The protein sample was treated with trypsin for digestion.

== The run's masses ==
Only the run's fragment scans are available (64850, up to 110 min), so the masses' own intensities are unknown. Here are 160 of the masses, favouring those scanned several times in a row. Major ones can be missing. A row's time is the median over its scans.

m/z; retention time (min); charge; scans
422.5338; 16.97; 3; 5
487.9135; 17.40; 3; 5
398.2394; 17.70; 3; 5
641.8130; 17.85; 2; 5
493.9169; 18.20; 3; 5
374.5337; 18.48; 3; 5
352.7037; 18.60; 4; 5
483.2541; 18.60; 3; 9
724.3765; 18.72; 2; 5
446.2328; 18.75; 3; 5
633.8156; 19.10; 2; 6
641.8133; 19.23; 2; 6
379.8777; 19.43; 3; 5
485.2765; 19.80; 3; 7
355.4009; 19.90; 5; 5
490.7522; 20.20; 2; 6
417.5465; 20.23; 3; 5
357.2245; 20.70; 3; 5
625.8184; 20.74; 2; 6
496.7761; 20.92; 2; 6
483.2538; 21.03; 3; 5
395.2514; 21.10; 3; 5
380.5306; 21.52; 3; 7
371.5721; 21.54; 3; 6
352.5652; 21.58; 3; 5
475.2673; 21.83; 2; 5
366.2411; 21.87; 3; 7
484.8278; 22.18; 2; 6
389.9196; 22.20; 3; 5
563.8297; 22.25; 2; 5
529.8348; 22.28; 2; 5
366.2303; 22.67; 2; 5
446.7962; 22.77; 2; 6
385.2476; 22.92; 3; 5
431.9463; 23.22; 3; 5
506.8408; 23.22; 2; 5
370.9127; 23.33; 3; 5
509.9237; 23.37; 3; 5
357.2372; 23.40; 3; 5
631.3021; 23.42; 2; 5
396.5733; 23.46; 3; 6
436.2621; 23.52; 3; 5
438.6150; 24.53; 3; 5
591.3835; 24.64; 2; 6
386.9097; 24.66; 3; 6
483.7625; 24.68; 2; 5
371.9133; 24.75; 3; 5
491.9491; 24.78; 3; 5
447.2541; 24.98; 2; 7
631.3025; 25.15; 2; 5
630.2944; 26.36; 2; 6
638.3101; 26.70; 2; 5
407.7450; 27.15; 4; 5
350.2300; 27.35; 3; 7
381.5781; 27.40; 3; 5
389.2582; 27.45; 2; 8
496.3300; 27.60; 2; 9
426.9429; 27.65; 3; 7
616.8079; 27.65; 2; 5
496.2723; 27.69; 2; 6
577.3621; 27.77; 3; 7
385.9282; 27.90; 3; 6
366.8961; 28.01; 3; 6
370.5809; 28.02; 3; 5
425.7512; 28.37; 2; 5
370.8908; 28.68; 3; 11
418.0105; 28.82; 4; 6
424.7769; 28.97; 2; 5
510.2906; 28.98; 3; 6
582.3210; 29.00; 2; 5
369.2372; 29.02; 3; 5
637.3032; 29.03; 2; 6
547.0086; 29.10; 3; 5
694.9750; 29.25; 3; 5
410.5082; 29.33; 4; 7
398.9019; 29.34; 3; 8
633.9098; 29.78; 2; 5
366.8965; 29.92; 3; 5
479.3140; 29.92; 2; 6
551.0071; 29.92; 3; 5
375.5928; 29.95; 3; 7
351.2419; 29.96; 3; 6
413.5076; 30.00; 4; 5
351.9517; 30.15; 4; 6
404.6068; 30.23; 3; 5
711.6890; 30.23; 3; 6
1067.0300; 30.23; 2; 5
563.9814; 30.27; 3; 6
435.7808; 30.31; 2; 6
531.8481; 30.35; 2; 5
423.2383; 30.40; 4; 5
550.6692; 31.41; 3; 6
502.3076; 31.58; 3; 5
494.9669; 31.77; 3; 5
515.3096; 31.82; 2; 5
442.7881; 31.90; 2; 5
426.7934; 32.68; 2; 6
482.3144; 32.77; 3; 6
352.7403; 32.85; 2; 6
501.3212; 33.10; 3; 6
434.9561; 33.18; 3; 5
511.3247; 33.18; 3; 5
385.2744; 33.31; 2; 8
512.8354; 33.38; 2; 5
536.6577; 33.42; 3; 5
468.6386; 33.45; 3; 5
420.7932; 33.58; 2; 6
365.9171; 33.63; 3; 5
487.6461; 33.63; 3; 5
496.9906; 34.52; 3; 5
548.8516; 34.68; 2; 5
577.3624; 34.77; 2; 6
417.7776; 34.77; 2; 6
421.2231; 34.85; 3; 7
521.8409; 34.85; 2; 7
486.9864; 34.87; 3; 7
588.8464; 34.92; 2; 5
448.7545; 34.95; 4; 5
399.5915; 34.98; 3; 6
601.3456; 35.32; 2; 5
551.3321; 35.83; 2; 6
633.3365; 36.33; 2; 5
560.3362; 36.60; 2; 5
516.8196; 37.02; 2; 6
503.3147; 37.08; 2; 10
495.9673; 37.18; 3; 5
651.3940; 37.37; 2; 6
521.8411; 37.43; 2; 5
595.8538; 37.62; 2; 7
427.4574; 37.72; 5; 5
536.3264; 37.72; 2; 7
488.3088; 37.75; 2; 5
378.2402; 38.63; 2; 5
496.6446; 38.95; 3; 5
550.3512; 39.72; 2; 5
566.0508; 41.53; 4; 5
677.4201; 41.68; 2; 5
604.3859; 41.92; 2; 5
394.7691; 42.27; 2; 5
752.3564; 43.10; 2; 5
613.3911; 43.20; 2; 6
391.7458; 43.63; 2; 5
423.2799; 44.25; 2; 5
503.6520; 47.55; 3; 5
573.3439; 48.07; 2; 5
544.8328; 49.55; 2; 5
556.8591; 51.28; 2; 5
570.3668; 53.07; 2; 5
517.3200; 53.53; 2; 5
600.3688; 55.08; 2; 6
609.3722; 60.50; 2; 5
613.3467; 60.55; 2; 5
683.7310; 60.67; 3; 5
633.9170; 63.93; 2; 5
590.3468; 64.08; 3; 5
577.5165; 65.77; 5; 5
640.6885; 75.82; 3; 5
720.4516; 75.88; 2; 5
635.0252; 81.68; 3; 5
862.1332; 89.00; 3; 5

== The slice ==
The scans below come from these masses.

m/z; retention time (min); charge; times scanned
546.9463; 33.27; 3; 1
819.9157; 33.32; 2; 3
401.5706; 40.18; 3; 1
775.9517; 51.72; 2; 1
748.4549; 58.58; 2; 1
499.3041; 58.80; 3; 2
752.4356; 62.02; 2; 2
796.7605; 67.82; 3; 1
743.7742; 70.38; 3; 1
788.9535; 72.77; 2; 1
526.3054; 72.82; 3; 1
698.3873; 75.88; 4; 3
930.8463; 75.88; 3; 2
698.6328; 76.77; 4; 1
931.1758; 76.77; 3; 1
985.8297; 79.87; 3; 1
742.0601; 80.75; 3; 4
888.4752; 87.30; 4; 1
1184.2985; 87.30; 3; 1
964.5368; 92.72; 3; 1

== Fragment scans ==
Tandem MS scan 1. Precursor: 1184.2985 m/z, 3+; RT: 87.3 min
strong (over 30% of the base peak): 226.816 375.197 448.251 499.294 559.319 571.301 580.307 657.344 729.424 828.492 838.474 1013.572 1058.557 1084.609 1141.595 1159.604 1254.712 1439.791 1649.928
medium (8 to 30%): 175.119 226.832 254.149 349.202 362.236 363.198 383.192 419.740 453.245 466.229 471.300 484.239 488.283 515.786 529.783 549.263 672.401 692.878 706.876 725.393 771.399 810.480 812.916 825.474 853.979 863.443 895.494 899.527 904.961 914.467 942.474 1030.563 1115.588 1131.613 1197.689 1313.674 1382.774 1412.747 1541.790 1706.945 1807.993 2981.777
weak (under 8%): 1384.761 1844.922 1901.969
Fragment matches:
y1 +R 175.119
y3 +AE 375.197
y4 +I 488.283
y5 +A 559.319
y6 +L 672.401
y7 +G 729.424
y8 +V 828.492
y9 +A 899.527
y10 +N 1013.572
y11 +A 1084.609
y12 +L 1197.689
y13 +G 1254.712
y14 +Q 1382.774
y15 +G 1439.791
y17 +PL 1649.928
y17^2 825.474
y18 +G 1706.945
y18^2 853.979
y19 +T 1807.993
b1 +[TMTpro]-G 362.236
b2 +H 499.294
b4 +PE 725.393
b4^2 363.198
b5 +I 838.474
b5^2 419.740
b6 +G 895.494
b6^2 448.251
b7 +Y 1058.557
b7^2 529.783
b8 +T 1159.604
b8^2 580.307
b10 +PG 1313.674
b10^2 657.344
b11 +V 1412.747
b11^2 706.876
b12 +E 1541.790
b12^2 771.399
b15 +TTT 1844.922
b16 +G 1901.969
y8-H2O 810.480
b8-H2O 1141.595
b8-H2O^2 571.301
b13-H2O^2 812.916
b14-H2O^2 863.443
b16-H2O^2 942.474
a2 471.300
a7 1030.563
a8 1131.613
a11 1384.761
int(PGV) 254.149
int(PGVE) 383.192
int(PLGQG) 453.245
int(PGVET) 484.239
Assignment: [TMTpro]-GHPEIGYTPGVETTTGPLGQGLANAVGLAIAER
Reliability: near certain
Alternative assignments: none

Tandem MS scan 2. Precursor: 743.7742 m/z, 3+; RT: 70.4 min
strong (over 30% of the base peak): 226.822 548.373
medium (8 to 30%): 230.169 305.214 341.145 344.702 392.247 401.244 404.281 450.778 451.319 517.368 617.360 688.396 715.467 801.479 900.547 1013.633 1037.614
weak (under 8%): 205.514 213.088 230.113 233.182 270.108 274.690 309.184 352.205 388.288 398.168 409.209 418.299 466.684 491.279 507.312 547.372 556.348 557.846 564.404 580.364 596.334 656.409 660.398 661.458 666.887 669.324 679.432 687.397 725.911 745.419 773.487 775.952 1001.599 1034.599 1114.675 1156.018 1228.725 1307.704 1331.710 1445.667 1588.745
Fragment matches:
y1 +K[TMTpro] 451.319
y2 +P 548.373
y2^2 274.690
y3 +I 661.458
y6 +PDQ 1001.599
b1 +[TMTpro]-S 392.247
b3 +PQ 617.360
b4 +A 688.396
b5 +I 801.479
b6 +V 900.547
b7 +I 1013.633
b8 +T 1114.675
b10 +GG 1228.725
a4 660.398
a5 773.487
int(PD) 213.088
int(GPD) 270.108
int(PDQ) 341.145
int(GPDQ) 398.168
intact tag 305.214
Assignment: [TMTpro]-SPQAIVITGGPDQIPK[TMTpro]
Reliability: near certain
Alternative assignments: none

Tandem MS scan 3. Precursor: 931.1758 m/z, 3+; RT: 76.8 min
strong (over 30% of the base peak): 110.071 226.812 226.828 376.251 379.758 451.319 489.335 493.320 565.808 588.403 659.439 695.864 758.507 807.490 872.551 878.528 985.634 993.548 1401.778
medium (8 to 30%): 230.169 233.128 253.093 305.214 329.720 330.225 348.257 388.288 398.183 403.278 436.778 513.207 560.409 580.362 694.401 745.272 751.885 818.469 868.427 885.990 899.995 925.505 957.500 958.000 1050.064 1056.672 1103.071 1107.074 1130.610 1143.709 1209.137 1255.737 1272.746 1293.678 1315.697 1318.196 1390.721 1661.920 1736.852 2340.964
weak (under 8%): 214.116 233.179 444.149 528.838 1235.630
Fragment matches:
y1 +K[TMTpro] 451.319
y2 +E 580.362
y3 +N 694.401
y4 +L 807.490
y5 +A 878.528
y6 +N[Deamidated] 993.548
y7 +H 1130.610
y7^2 565.808
y8 +Y 1293.678
y9 +P 1390.721
y9^2 695.864
y12^2 +SEE 868.427
b1 +[TMTpro]-A 376.251
b2 +L 489.335
b3 +V 588.403
b4 +A 659.439
b5 +V 758.507
b6 +N 872.551
b7 +L 985.634
b8 +A 1056.672
b9 +S 1143.709
b10 +E 1272.746
b11 +E 1401.778
b13 +PY 1661.920
b14^2 +H 899.995
b15^2 +N[Deamidated] 957.500
a1 348.257
a3 560.409
precursor-NH3^3 925.505
int(VN) 214.116
int(HN[Deamidated]) 253.093
int(PYH) 398.183
int(PYHN[Deamidated]) 513.207
imm. H 110.071
intact tag 305.214
b15^2 13C 958.000
Assignment: [TMTpro]-ALVAVNLASEEPYHN[Deamidated]ALNEK[TMTpro]
Reliability: near certain
Alternative assignments: none

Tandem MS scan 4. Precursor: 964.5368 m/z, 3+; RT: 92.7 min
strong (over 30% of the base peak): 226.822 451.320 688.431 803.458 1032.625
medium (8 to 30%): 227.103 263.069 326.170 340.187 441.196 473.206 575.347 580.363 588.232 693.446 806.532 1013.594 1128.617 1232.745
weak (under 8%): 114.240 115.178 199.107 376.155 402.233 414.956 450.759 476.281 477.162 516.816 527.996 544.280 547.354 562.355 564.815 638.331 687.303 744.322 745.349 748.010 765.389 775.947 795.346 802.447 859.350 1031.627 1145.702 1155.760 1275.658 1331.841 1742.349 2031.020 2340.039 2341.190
Fragment matches:
y1 +K[TMTpro] 451.320
y2 +E 580.363
y3 +L 693.446
y4 +L 806.532
y6 +PE 1032.625
y6^2 516.816
y7 +L 1145.702
y8 +S 1232.745
b2 +[TMTpro]-GN 476.281
b3 +V 575.347
b4 +I 688.431
b5 +D 803.458
b7 +PL 1013.594
b8 +D 1128.617
b9 +M[Oxidation] 1275.658
y2-H2O 562.355
a3 547.354
int(PE-CO) 199.107
int(PE) 227.103
int(DM[Oxidation]) 263.069
int(IDP) 326.170
int(LPE) 340.187
int(LDM[Oxidation]) 376.155
int(DPLD) 441.196
int(PLDM[Oxidation]) 473.206
int(DM[Oxidation]VD) 477.162
int(PLDM[Oxidation]VD) 687.303
Assignment: [TMTpro]-GNVIDPLDM[Oxidation]VDGISLPELLEK[TMTpro]
Reliability: near certain
Alternative assignments: none

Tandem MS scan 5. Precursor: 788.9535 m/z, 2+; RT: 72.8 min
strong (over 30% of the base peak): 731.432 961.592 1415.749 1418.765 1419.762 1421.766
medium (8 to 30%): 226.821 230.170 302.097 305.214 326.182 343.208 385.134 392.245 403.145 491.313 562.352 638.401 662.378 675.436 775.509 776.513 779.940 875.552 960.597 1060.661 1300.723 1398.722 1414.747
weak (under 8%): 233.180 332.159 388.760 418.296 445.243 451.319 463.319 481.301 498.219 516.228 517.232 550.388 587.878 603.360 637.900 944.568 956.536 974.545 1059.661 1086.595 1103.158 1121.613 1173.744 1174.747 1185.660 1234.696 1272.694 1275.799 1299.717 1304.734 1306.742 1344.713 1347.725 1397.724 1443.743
Fragment matches:
y3 +PAR 343.208
y5 +FI 603.360
y10 1086.595
y11 +V 1185.660
b1 +[TMTpro]-S 392.245
b2 +V 491.313
b3 +A 562.352
b4 +L 675.436
b7 +DPS 974.545
b8 +F 1121.613
b9 +I 1234.696
y3-NH3 326.182
b7-H2O 956.536
a2 463.319
intact tag 305.214
Assignment: [TMTpro]-SVALDPSFIPAR
Reliability: near certain
Alternative assignments: none

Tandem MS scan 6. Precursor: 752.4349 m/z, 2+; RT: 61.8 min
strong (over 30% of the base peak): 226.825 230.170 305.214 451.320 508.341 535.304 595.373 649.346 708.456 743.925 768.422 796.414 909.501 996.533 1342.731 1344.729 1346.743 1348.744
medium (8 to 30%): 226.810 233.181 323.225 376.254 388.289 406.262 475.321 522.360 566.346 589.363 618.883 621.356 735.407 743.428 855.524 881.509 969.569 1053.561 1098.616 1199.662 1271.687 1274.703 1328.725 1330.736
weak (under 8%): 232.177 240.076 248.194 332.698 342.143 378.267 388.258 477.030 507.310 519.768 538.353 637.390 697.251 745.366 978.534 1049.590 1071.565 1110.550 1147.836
Fragment matches:
y1 +K[TMTpro] 451.320
y2 +G 508.341
y3 +S 595.373
y4 +L 708.456
y5 +F 855.524
y6 +N 969.569
y7 +E 1098.616
b1 +[TMTpro]-T 406.262
b2 +E 535.304
b3 +N 649.346
b4 +F 796.414
b5 +L 909.501
b6 +S 996.533
b7 +G 1053.561
a1 378.267
a2 507.310
a3 621.356
a4 768.422
a5 881.509
precursor-H2O^2 743.428
precursor-NH3^2 743.925
intact tag 305.214
Assignment: [TMTpro]-TENFLSGK[TMTpro]
Reliability: near certain
Alternative assignments: none

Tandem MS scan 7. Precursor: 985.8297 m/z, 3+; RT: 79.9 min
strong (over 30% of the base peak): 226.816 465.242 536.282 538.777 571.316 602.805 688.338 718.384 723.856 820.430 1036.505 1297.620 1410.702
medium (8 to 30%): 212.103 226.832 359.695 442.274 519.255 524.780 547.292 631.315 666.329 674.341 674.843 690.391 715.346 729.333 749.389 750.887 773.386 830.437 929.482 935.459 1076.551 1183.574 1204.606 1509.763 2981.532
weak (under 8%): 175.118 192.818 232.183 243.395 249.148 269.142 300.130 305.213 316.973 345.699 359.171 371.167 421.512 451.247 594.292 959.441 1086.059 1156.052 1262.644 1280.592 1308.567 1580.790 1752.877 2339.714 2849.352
Fragment matches:
y1 +R 175.118
y4 +PYT 536.282
y6 +NV 749.389
y7 +A 820.430
y8 +D 935.459
y9 +T 1036.505
y10 +F 1183.574
y11 +N 1297.620
y12 +I 1410.702
y13 +V 1509.763
y14 +A 1580.790
b1 +[TMTpro]-H 442.274
b2 +E 571.316
b3 +F 718.384
b3^2 359.695
b5 +PN 929.482
b5^2 465.242
b6 +F 1076.551
b6^2 538.777
b7 +Q 1204.606
b7^2 602.805
b8^2 +G 631.315
b9^2 +N 688.338
b10^2 +A 723.856
b11^2 +V 773.386
y4-NH3 519.255
y11-NH3 1280.592
b7-NH3^2 594.292
b10-NH3^2 715.346
a3 690.391
int(PN) 212.103
int(QGN) 300.130
int(FPN) 359.171
int(QGNA) 371.167
intact tag 305.213
Assignment: [TMTpro]-HEFPNFQGNAVINFTDANVPYTR
Reliability: near certain
Alternative assignments: none

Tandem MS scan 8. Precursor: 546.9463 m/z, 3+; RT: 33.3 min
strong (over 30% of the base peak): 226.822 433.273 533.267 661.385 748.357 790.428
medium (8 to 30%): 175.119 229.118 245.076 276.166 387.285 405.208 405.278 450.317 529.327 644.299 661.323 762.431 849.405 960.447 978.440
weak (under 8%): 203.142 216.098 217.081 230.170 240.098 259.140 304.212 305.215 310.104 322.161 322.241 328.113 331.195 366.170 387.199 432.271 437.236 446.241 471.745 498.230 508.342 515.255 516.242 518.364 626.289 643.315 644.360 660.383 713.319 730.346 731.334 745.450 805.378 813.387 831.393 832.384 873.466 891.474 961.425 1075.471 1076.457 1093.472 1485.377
Fragment matches:
y1 +R 175.119
y2 +T 276.166
y3 +E 405.208
y4 +Q 533.267
y5 +Q 661.323
y6 +S 748.357
y7 +T 849.405
y8 +E 978.440
y9 +D 1093.472
b1 +[TMTpro]-Q 433.273
b3 +LD 661.385
b4 +E 790.428
b5 +T 891.474
y2-NH3 259.140
y3-H2O 387.199
y4-H2O 515.255
y4-NH3 516.242
y5-H2O 643.315
y5-NH3 644.299
y5-H2O^2 322.161
y6-H2O 730.346
y6-NH3 731.334
y6-NH3^2 366.170
y7-H2O 831.393
y7-NH3 832.384
y8-NH3 961.425
y9-H2O 1075.471
y9-NH3 1076.457
b2-NH3 529.327
b3-NH3 644.360
b5-H2O 873.466
a1 405.278
a2 518.364
a4 762.431
int(SQ) 216.098
int(DE-CO) 217.081
int(LD) 229.118
int(DE) 245.076
intact tag 305.215
Assignment: [TMTpro]-QLDETSQQETR
Reliability: near certain
Alternative assignments: none

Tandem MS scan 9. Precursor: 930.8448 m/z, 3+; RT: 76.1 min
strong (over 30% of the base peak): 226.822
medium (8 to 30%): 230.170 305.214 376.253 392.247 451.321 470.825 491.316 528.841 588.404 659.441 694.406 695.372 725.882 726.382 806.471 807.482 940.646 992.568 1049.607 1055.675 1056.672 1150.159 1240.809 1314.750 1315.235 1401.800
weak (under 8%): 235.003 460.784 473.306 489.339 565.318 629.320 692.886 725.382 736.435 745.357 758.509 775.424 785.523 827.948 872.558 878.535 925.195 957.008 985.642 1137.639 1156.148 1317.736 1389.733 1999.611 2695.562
Against scan 3, this peptide measures about 0.99 Da lighter. The peaks in common include scan 3's b6, b7, b8, b11, y1, y3, y4 and y5. Moved by the same mass, divided by the ion's charge: that scan's b15^2 to 957.008, y6 to 992.568, y7^2 to 565.318, y9 to 1389.733, y9^2 to 695.372.
Fragment matches:
y1 +K[TMTpro] 451.321
y3 +NE 694.406
y4 +L 807.482
y5 +A 878.535
y6 +N 992.568
y7^2 +H 565.318
y9 +PY 1389.733
y9^2 695.372
b1 +[TMTpro]-A 376.253
b2 +L 489.339
b3 +V 588.404
b4 +A 659.441
b5 +V 758.509
b6 +N 872.558
b7 +L 985.642
b8 +A 1056.672
b11 +SEE 1401.800
b15^2 957.008
intact tag 305.214
Assignment: [TMTpro]-ALVAVNLASEEPYHNALNEK[TMTpro]
Reliability: near certain
Alternative assignments: none

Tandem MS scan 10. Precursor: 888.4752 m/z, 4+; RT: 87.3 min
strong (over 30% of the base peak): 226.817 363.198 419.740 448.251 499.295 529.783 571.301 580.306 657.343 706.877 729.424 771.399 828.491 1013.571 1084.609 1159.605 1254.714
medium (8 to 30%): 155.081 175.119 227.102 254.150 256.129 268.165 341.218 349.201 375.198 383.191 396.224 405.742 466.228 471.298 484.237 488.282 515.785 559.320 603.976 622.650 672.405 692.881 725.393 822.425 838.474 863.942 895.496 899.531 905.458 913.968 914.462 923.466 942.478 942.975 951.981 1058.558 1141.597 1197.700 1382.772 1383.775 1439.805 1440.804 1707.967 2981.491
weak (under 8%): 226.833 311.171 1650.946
The same neutral mass as scan 1, in a different charge state and at about the same time. The peaks in common include scan 1's y8, y9, y10, y11, y12, y13, y14 and y15.
Fragment matches:
y1 +R 175.119
y3 +AE 375.198
y4 +I 488.282
y5 +A 559.320
y6 +L 672.405
y7 +G 729.424
y8 +V 828.491
y9 +A 899.531
y10 +N 1013.571
y11 +A 1084.609
y12 +L 1197.700
y13 +G 1254.714
y14 +Q 1382.772
y15 +G 1439.805
b2 +[TMTpro]-GH 499.295
b4 +PE 725.393
b4^2 363.198
b5 +I 838.474
b5^2 419.740
b6 +G 895.496
b6^2 448.251
b7 +Y 1058.558
b7^2 529.783
b8 +T 1159.605
b8^2 580.306
b10^2 +PG 657.343
b11^2 +V 706.877
b12^2 +E 771.399
y8-H2O^2 405.742
b8-H2O 1141.597
b8-H2O^2 571.301
b15-H2O^2 913.968
b16-H2O^2 942.478
a2 471.298
int(PG) 155.081
int(PE) 227.102
int(PGV) 254.150
int(TPG) 256.129
int(GPL) 268.165
int(AVGL) 341.218
int(PGVE) 383.191
int(PLGQ) 396.224
int(PGVET) 484.237
b15-H2O^2 13C 914.462
b16-H2O^2 13C 942.975
y14 13C 1383.775
y15 13C 1440.804
Assignment: [TMTpro]-GHPEIGYTPGVETTTGPLGQGLANAVGLAIAER
Reliability: near certain
Alternative assignments: none

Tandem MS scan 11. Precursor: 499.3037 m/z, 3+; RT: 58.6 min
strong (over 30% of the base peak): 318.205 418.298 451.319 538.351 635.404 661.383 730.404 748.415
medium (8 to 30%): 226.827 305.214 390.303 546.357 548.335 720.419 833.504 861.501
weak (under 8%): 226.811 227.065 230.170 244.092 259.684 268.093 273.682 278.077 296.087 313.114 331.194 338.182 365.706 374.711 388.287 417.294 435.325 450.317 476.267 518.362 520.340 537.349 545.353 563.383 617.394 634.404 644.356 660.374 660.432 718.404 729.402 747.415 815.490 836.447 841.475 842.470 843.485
Fragment matches:
y1 +K[TMTpro] 451.319
y2 +S 538.351
y3 +P 635.404
y3^2 318.205
b1 +[TMTpro]-L 418.298
b2 +Q 546.357
b3 +D 661.383
b4 +S 748.415
b5 +L 861.501
y2-H2O 520.340
y3-H2O 617.394
b3-NH3 644.356
b4-H2O 730.404
b5-H2O 843.485
a1 390.303
a2 518.362
a4 720.419
a5 833.504
int(QD) 244.092
intact tag 305.214
Assignment: [TMTpro]-LQDSLPSK[TMTpro]
Reliability: near certain
Alternative assignments: none

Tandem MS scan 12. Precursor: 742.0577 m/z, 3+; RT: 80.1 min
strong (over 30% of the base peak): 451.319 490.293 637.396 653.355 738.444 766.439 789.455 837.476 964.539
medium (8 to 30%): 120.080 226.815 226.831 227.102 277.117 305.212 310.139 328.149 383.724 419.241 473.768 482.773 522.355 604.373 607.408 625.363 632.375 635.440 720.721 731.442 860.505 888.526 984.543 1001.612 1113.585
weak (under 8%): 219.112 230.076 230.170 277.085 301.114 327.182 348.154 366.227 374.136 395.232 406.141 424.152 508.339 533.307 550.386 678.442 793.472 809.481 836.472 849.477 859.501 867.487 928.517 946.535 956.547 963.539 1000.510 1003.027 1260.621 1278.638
Fragment matches:
y1 +K[TMTpro] 451.319
y2 +W 637.396
y3 +T 738.444
y4 +E 867.487
y5 +P 964.539
y5^2 482.773
b2 +[TMTpro]-NA 490.293
b3 +Y 653.355
b4 +I 766.439
b5 +A 837.476
b6 +F 984.543
b7 +E 1113.585
b8 +M[Oxidation] 1260.621
y4-H2O 849.477
y5-H2O 946.535
y5-H2O^2 473.768
a3 625.363
a5 809.481
a6 956.547
precursor-CH4SO^3 720.721
int(AF) 219.112
int(PE) 227.102
int(EM[Oxidation]) 277.085
int(FE) 277.117
int(PET-H2O) 310.139
int(PET) 328.149
int(AFE) 348.154
int(EM[Oxidation]P) 374.136
int(FEM[Oxidation]-H2O) 406.141
int(FEM[Oxidation]) 424.152
imm. F 120.080
intact tag 305.212
Assignment: [TMTpro]-NAYIAFEM[Oxidation]PETWK[TMTpro]
Reliability: near certain
Alternative assignments: none

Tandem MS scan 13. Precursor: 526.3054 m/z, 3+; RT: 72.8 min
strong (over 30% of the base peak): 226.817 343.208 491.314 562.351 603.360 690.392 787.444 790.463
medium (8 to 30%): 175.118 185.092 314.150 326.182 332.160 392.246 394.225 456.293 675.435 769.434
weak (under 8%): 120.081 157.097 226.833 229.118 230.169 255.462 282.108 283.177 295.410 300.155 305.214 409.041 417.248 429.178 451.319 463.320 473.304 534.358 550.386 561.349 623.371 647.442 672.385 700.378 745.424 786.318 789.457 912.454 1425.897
The same neutral mass as scan 5, in a different charge state and at about the same time. The peaks in common include that scan's b1, b2, b3, b4, y3 and y5.
Fragment matches:
y1 +R 175.118
y3 +PA 343.208
y4 +I 456.293
y5 +F 603.360
y6 +S 690.392
y7 +P 787.444
y7^2 394.225
b1 +[TMTpro]-S 392.246
b2 +V 491.314
b3 +A 562.351
b4 +L 675.435
b5 +D 790.463
y3-NH3 326.182
y6-H2O 672.385
y7-H2O 769.434
b2-H2O 473.304
a2 463.320
a3 534.358
a4 647.442
int(PS-CO) 157.097
int(PS) 185.092
int(LD) 229.118
int(ALD) 300.155
int(PSF-H2O) 314.150
int(PSF) 332.160
imm. F 120.081
intact tag 305.214
Assignment: [TMTpro]-SVALDPSFIPAR
Reliability: near certain
Alternative assignments: none

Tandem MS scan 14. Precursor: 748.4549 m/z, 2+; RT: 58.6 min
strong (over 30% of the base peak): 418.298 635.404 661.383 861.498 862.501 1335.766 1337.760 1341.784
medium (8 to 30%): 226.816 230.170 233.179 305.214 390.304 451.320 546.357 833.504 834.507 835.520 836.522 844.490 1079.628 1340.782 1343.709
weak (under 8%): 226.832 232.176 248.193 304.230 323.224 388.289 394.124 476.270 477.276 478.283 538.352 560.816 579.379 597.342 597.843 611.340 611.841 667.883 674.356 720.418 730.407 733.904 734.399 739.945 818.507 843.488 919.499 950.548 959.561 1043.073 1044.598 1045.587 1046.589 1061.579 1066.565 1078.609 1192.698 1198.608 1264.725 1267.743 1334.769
The same neutral mass as scan 11, at another charge and at about the same time. The peaks in common include scan 11's b1, b2, b3, b5, y1, y2 and y3.
Fragment matches:
y1 +K[TMTpro] 451.320
y2 +S 538.352
y3 +P 635.404
y5 +SL 835.520
y6 +D 950.548
y7 +Q 1078.609
b1 +[TMTpro]-L 418.298
b2 +Q 546.357
b3 +D 661.383
b5 +SL 861.498
b7 +PS 1045.587
y7-NH3 1061.579
b4-H2O 730.407
b5-H2O 843.488
a1 390.304
a5 833.504
precursor-NH3^2 739.945
intact tag 305.214
y5 13C 836.522
Assignment: [TMTpro]-LQDSLPSK[TMTpro]
Reliability: near certain
Alternative assignments: none

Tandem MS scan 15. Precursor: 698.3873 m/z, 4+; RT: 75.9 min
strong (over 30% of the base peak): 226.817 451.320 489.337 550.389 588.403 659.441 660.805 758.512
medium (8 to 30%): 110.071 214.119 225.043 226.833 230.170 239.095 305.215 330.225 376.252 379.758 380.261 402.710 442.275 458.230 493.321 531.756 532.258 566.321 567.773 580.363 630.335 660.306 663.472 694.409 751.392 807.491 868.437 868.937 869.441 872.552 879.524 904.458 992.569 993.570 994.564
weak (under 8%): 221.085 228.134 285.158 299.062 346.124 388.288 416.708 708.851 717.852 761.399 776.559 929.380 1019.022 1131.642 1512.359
The same neutral mass as scan 9, in a different charge state and at about the same time. Recurring here: that scan's b3, b4, b5, b6, y1, y3, y4 and y6.
Fragment matches:
y1 +K[TMTpro] 451.320
y2 +E 580.363
y3 +N 694.409
y4 +L 807.491
y6 +NA 992.569
b1 +[TMTpro]-A 376.252
b2 +L 489.337
b3 +V 588.403
b4 +A 659.441
b5 +V 758.512
b6 +N 872.552
y10-NH3^2 751.392
int(AVN) 285.158
int(SEE) 346.124
imm. H 110.071
intact tag 305.215
y6 13C 993.570
Assignment: [TMTpro]-ALVAVNLASEEPYHNALNEK[TMTpro]
Reliability: near certain
Alternative assignments: none

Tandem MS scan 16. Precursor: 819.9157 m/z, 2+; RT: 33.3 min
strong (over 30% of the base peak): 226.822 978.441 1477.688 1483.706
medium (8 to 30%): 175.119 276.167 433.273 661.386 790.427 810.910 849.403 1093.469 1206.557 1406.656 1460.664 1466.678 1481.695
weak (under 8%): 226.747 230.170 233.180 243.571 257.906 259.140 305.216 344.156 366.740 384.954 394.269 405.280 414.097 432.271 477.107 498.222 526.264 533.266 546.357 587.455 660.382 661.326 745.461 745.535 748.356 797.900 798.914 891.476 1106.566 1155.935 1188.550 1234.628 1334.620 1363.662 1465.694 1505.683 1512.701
The same neutral mass as scan 8, in a different charge state and at about the same time. Shared peaks include that scan's y1, y2, y4, y5, y6, y7, y8 and y9.
Fragment matches:
y1 +R 175.119
y2 +T 276.167
y4 +QE 533.266
y5 +Q 661.326
y6 +S 748.356
y7 +T 849.403
y8 +E 978.441
y9 +D 1093.469
y10 +L 1206.557
b1 +[TMTpro]-Q 433.273
b2 +L 546.357
b3 +D 661.386
b4 +E 790.427
b5 +T 891.476
b7 +SQ 1106.566
b8 +Q 1234.628
b9 +E 1363.662
y2-NH3 259.140
y10-H2O 1188.550
a1 405.280
precursor-H2O^2 810.910
int(SQQ) 344.156
intact tag 305.216
Assignment: [TMTpro]-QLDETSQQETR
Reliability: near certain
Alternative assignments: none

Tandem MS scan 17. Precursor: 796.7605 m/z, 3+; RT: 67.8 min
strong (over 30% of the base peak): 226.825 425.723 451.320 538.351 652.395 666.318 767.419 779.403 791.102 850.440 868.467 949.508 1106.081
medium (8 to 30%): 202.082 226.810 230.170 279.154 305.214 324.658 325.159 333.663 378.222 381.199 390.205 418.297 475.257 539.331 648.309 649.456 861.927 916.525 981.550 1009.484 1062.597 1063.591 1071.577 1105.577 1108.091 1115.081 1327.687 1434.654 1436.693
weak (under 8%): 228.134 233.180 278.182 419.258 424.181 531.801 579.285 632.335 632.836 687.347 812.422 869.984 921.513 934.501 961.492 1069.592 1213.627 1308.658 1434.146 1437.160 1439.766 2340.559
Fragment matches:
y1 +K[TMTpro] 451.320
y2 +S 538.351
y3 +N 652.395
y4 +D 767.419
y5 +T 868.467
y6 +L 981.550
y11 1439.766
b1 +[TMTpro]-N 419.258
b2 +C[Carbamidomethyl] 579.285
b3 +S 666.318
b4 +L 779.403
b5 +A 850.440
b6 +V 949.508
b7 +L 1062.597
y10-H2O 1308.658
b3-H2O 648.309
a6 921.513
int(NS) 202.082
int(LN) 228.134
intact tag 305.214
b7 13C 1063.591
Assignment: [TMTpro]-NC[Carbamidomethyl]SLAVLNSGSLTDNSK[TMTpro]
Reliability: near certain
Alternative assignments: none

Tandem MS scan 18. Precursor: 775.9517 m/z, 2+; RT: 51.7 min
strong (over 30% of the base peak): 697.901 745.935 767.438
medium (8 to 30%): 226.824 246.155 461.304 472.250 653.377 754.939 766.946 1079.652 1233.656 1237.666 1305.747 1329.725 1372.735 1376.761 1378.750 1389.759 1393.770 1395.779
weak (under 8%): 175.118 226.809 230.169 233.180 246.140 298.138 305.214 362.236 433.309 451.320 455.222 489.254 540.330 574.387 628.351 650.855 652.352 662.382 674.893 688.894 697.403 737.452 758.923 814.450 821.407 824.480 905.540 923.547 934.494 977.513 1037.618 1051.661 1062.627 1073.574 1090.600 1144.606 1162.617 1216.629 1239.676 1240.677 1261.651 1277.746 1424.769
Fragment matches:
y1 +R 175.118
y2 +A 246.155
y4 +PE 472.250
y5 +R 628.351
y7 +SV 814.450
y8 +Y 977.513
y9 +L 1090.600
b1 +[TMTpro]-G 362.236
b2 +V 461.304
b3 +L 574.387
b4 +Y 737.452
b5 +S 824.480
b6 +V 923.547
b7 +R 1079.652
b7^2 540.330
b9 +PE 1305.747
b9^2 653.377
b10^2 +A 688.894
y4-NH3 455.222
y9-NH3 1073.574
b6-H2O 905.540
b7-NH3 1062.627
a2 433.309
a7 1051.661
a9 1277.746
precursor-H2O^2 766.946
precursor-NH3^2 767.438
int(PEA) 298.138
intact tag 305.214
Assignment: [TMTpro]-GVLYSVRPEAR
Reliability: near certain
Alternative assignments: none

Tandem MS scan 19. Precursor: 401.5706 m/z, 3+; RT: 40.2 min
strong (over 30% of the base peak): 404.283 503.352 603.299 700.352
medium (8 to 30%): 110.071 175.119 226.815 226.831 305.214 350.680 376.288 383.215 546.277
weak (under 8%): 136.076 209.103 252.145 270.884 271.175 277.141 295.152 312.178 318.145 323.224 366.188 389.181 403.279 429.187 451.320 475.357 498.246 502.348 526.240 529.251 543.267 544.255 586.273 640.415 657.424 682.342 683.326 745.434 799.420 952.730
Fragment matches:
y1 +R 175.119
y2 +H 312.178
y3 +A 383.215
y4 +Y 546.277
y5 +G 603.299
y6 +P 700.352
y6^2 350.680
y7 +V 799.420
b1 +[TMTpro]-V 404.283
b2 +V 503.352
b4 +PG 657.424
y2-NH3 295.152
y3-NH3 366.188
y4-NH3 529.251
y5-NH3 586.273
y6-NH3 683.326
a1 376.288
a2 475.357
int(AH) 209.103
int(PGY) 318.145
int(PGYA) 389.181
int(GYAH) 429.187
int(PGYAH) 526.240
imm. H 110.071
imm. Y 136.076
intact tag 305.214
Assignment: [TMTpro]-VVPGYAHR
Reliability: near certain
Alternative assignments: none

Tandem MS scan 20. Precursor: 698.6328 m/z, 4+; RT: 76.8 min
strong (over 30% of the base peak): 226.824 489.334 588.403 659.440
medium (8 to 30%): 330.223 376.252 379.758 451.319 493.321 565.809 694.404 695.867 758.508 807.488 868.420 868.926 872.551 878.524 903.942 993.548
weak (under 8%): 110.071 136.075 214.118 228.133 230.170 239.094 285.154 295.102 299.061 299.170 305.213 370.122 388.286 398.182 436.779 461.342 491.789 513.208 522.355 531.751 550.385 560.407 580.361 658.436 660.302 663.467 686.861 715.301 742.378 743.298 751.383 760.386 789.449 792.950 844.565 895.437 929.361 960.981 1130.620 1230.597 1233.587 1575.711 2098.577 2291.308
The same neutral mass as scan 3, in a different charge state and at about the same time. The peaks in common include that scan's y3, y4, y5, y6, y7, y7^2, y9^2 and y12^2.
Fragment matches:
y1 +K[TMTpro] 451.319
y2 +E 580.361
y3 +N 694.404
y4 +L 807.488
y5 +A 878.524
y6 +N[Deamidated] 993.548
y7 +H 1130.620
y7^2 565.809
y9^2 +PY 695.867
y10^2 +E 760.386
y12^2 +SE 868.420
y13^2 +A 903.942
b1 +[TMTpro]-A 376.252
b2 +L 489.334
b3 +V 588.403
b4 +A 659.440
b5 +V 758.508
b6 +N 872.551
y9-H2O^2 686.861
y10-H2O^2 751.383
y13-NH3^2 895.437
a2 461.342
a3 560.407
int(VN) 214.118
int(NL) 228.133
int(AVN) 285.154
int(NLA) 299.170
int(PYH) 398.182
int(PYHN[Deamidated]) 513.208
imm. H 110.071
imm. Y 136.075
intact tag 305.213
y12^2 13C 868.926
Assignment: [TMTpro]-ALVAVNLASEEPYHN[Deamidated]ALNEK[TMTpro]
Reliability: near certain
Alternative assignments: none

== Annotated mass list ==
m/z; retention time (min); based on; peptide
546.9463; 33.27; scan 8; [TMTpro]-QLDETSQQETR
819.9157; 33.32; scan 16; [TMTpro]-QLDETSQQETR
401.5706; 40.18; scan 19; [TMTpro]-VVPGYAHR
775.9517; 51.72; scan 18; [TMTpro]-GVLYSVRPEAR
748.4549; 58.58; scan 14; [TMTpro]-LQDSLPSK[TMTpro]
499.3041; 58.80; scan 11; [TMTpro]-LQDSLPSK[TMTpro]
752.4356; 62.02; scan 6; [TMTpro]-TENFLSGK[TMTpro]
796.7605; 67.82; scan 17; [TMTpro]-NC[Carbamidomethyl]SLAVLNSGSLTDNSK[TMTpro]
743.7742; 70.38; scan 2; [TMTpro]-SPQAIVITGGPDQIPK[TMTpro]
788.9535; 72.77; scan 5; [TMTpro]-SVALDPSFIPAR
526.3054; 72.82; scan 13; [TMTpro]-SVALDPSFIPAR
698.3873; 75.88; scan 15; [TMTpro]-ALVAVNLASEEPYHNALNEK[TMTpro]
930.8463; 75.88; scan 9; [TMTpro]-ALVAVNLASEEPYHNALNEK[TMTpro]
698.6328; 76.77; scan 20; [TMTpro]-ALVAVNLASEEPYHN[Deamidated]ALNEK[TMTpro]
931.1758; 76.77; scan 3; [TMTpro]-ALVAVNLASEEPYHN[Deamidated]ALNEK[TMTpro]
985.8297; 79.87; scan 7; [TMTpro]-HEFPNFQGNAVINFTDANVPYTR
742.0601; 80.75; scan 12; [TMTpro]-NAYIAFEM[Oxidation]PETWK[TMTpro]
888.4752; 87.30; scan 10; [TMTpro]-GHPEIGYTPGVETTTGPLGQGLANAVGLAIAER
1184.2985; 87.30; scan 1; [TMTpro]-GHPEIGYTPGVETTTGPLGQGLANAVGLAIAER
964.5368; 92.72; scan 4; [TMTpro]-GNVIDPLDM[Oxidation]VDGISLPELLEK[TMTpro]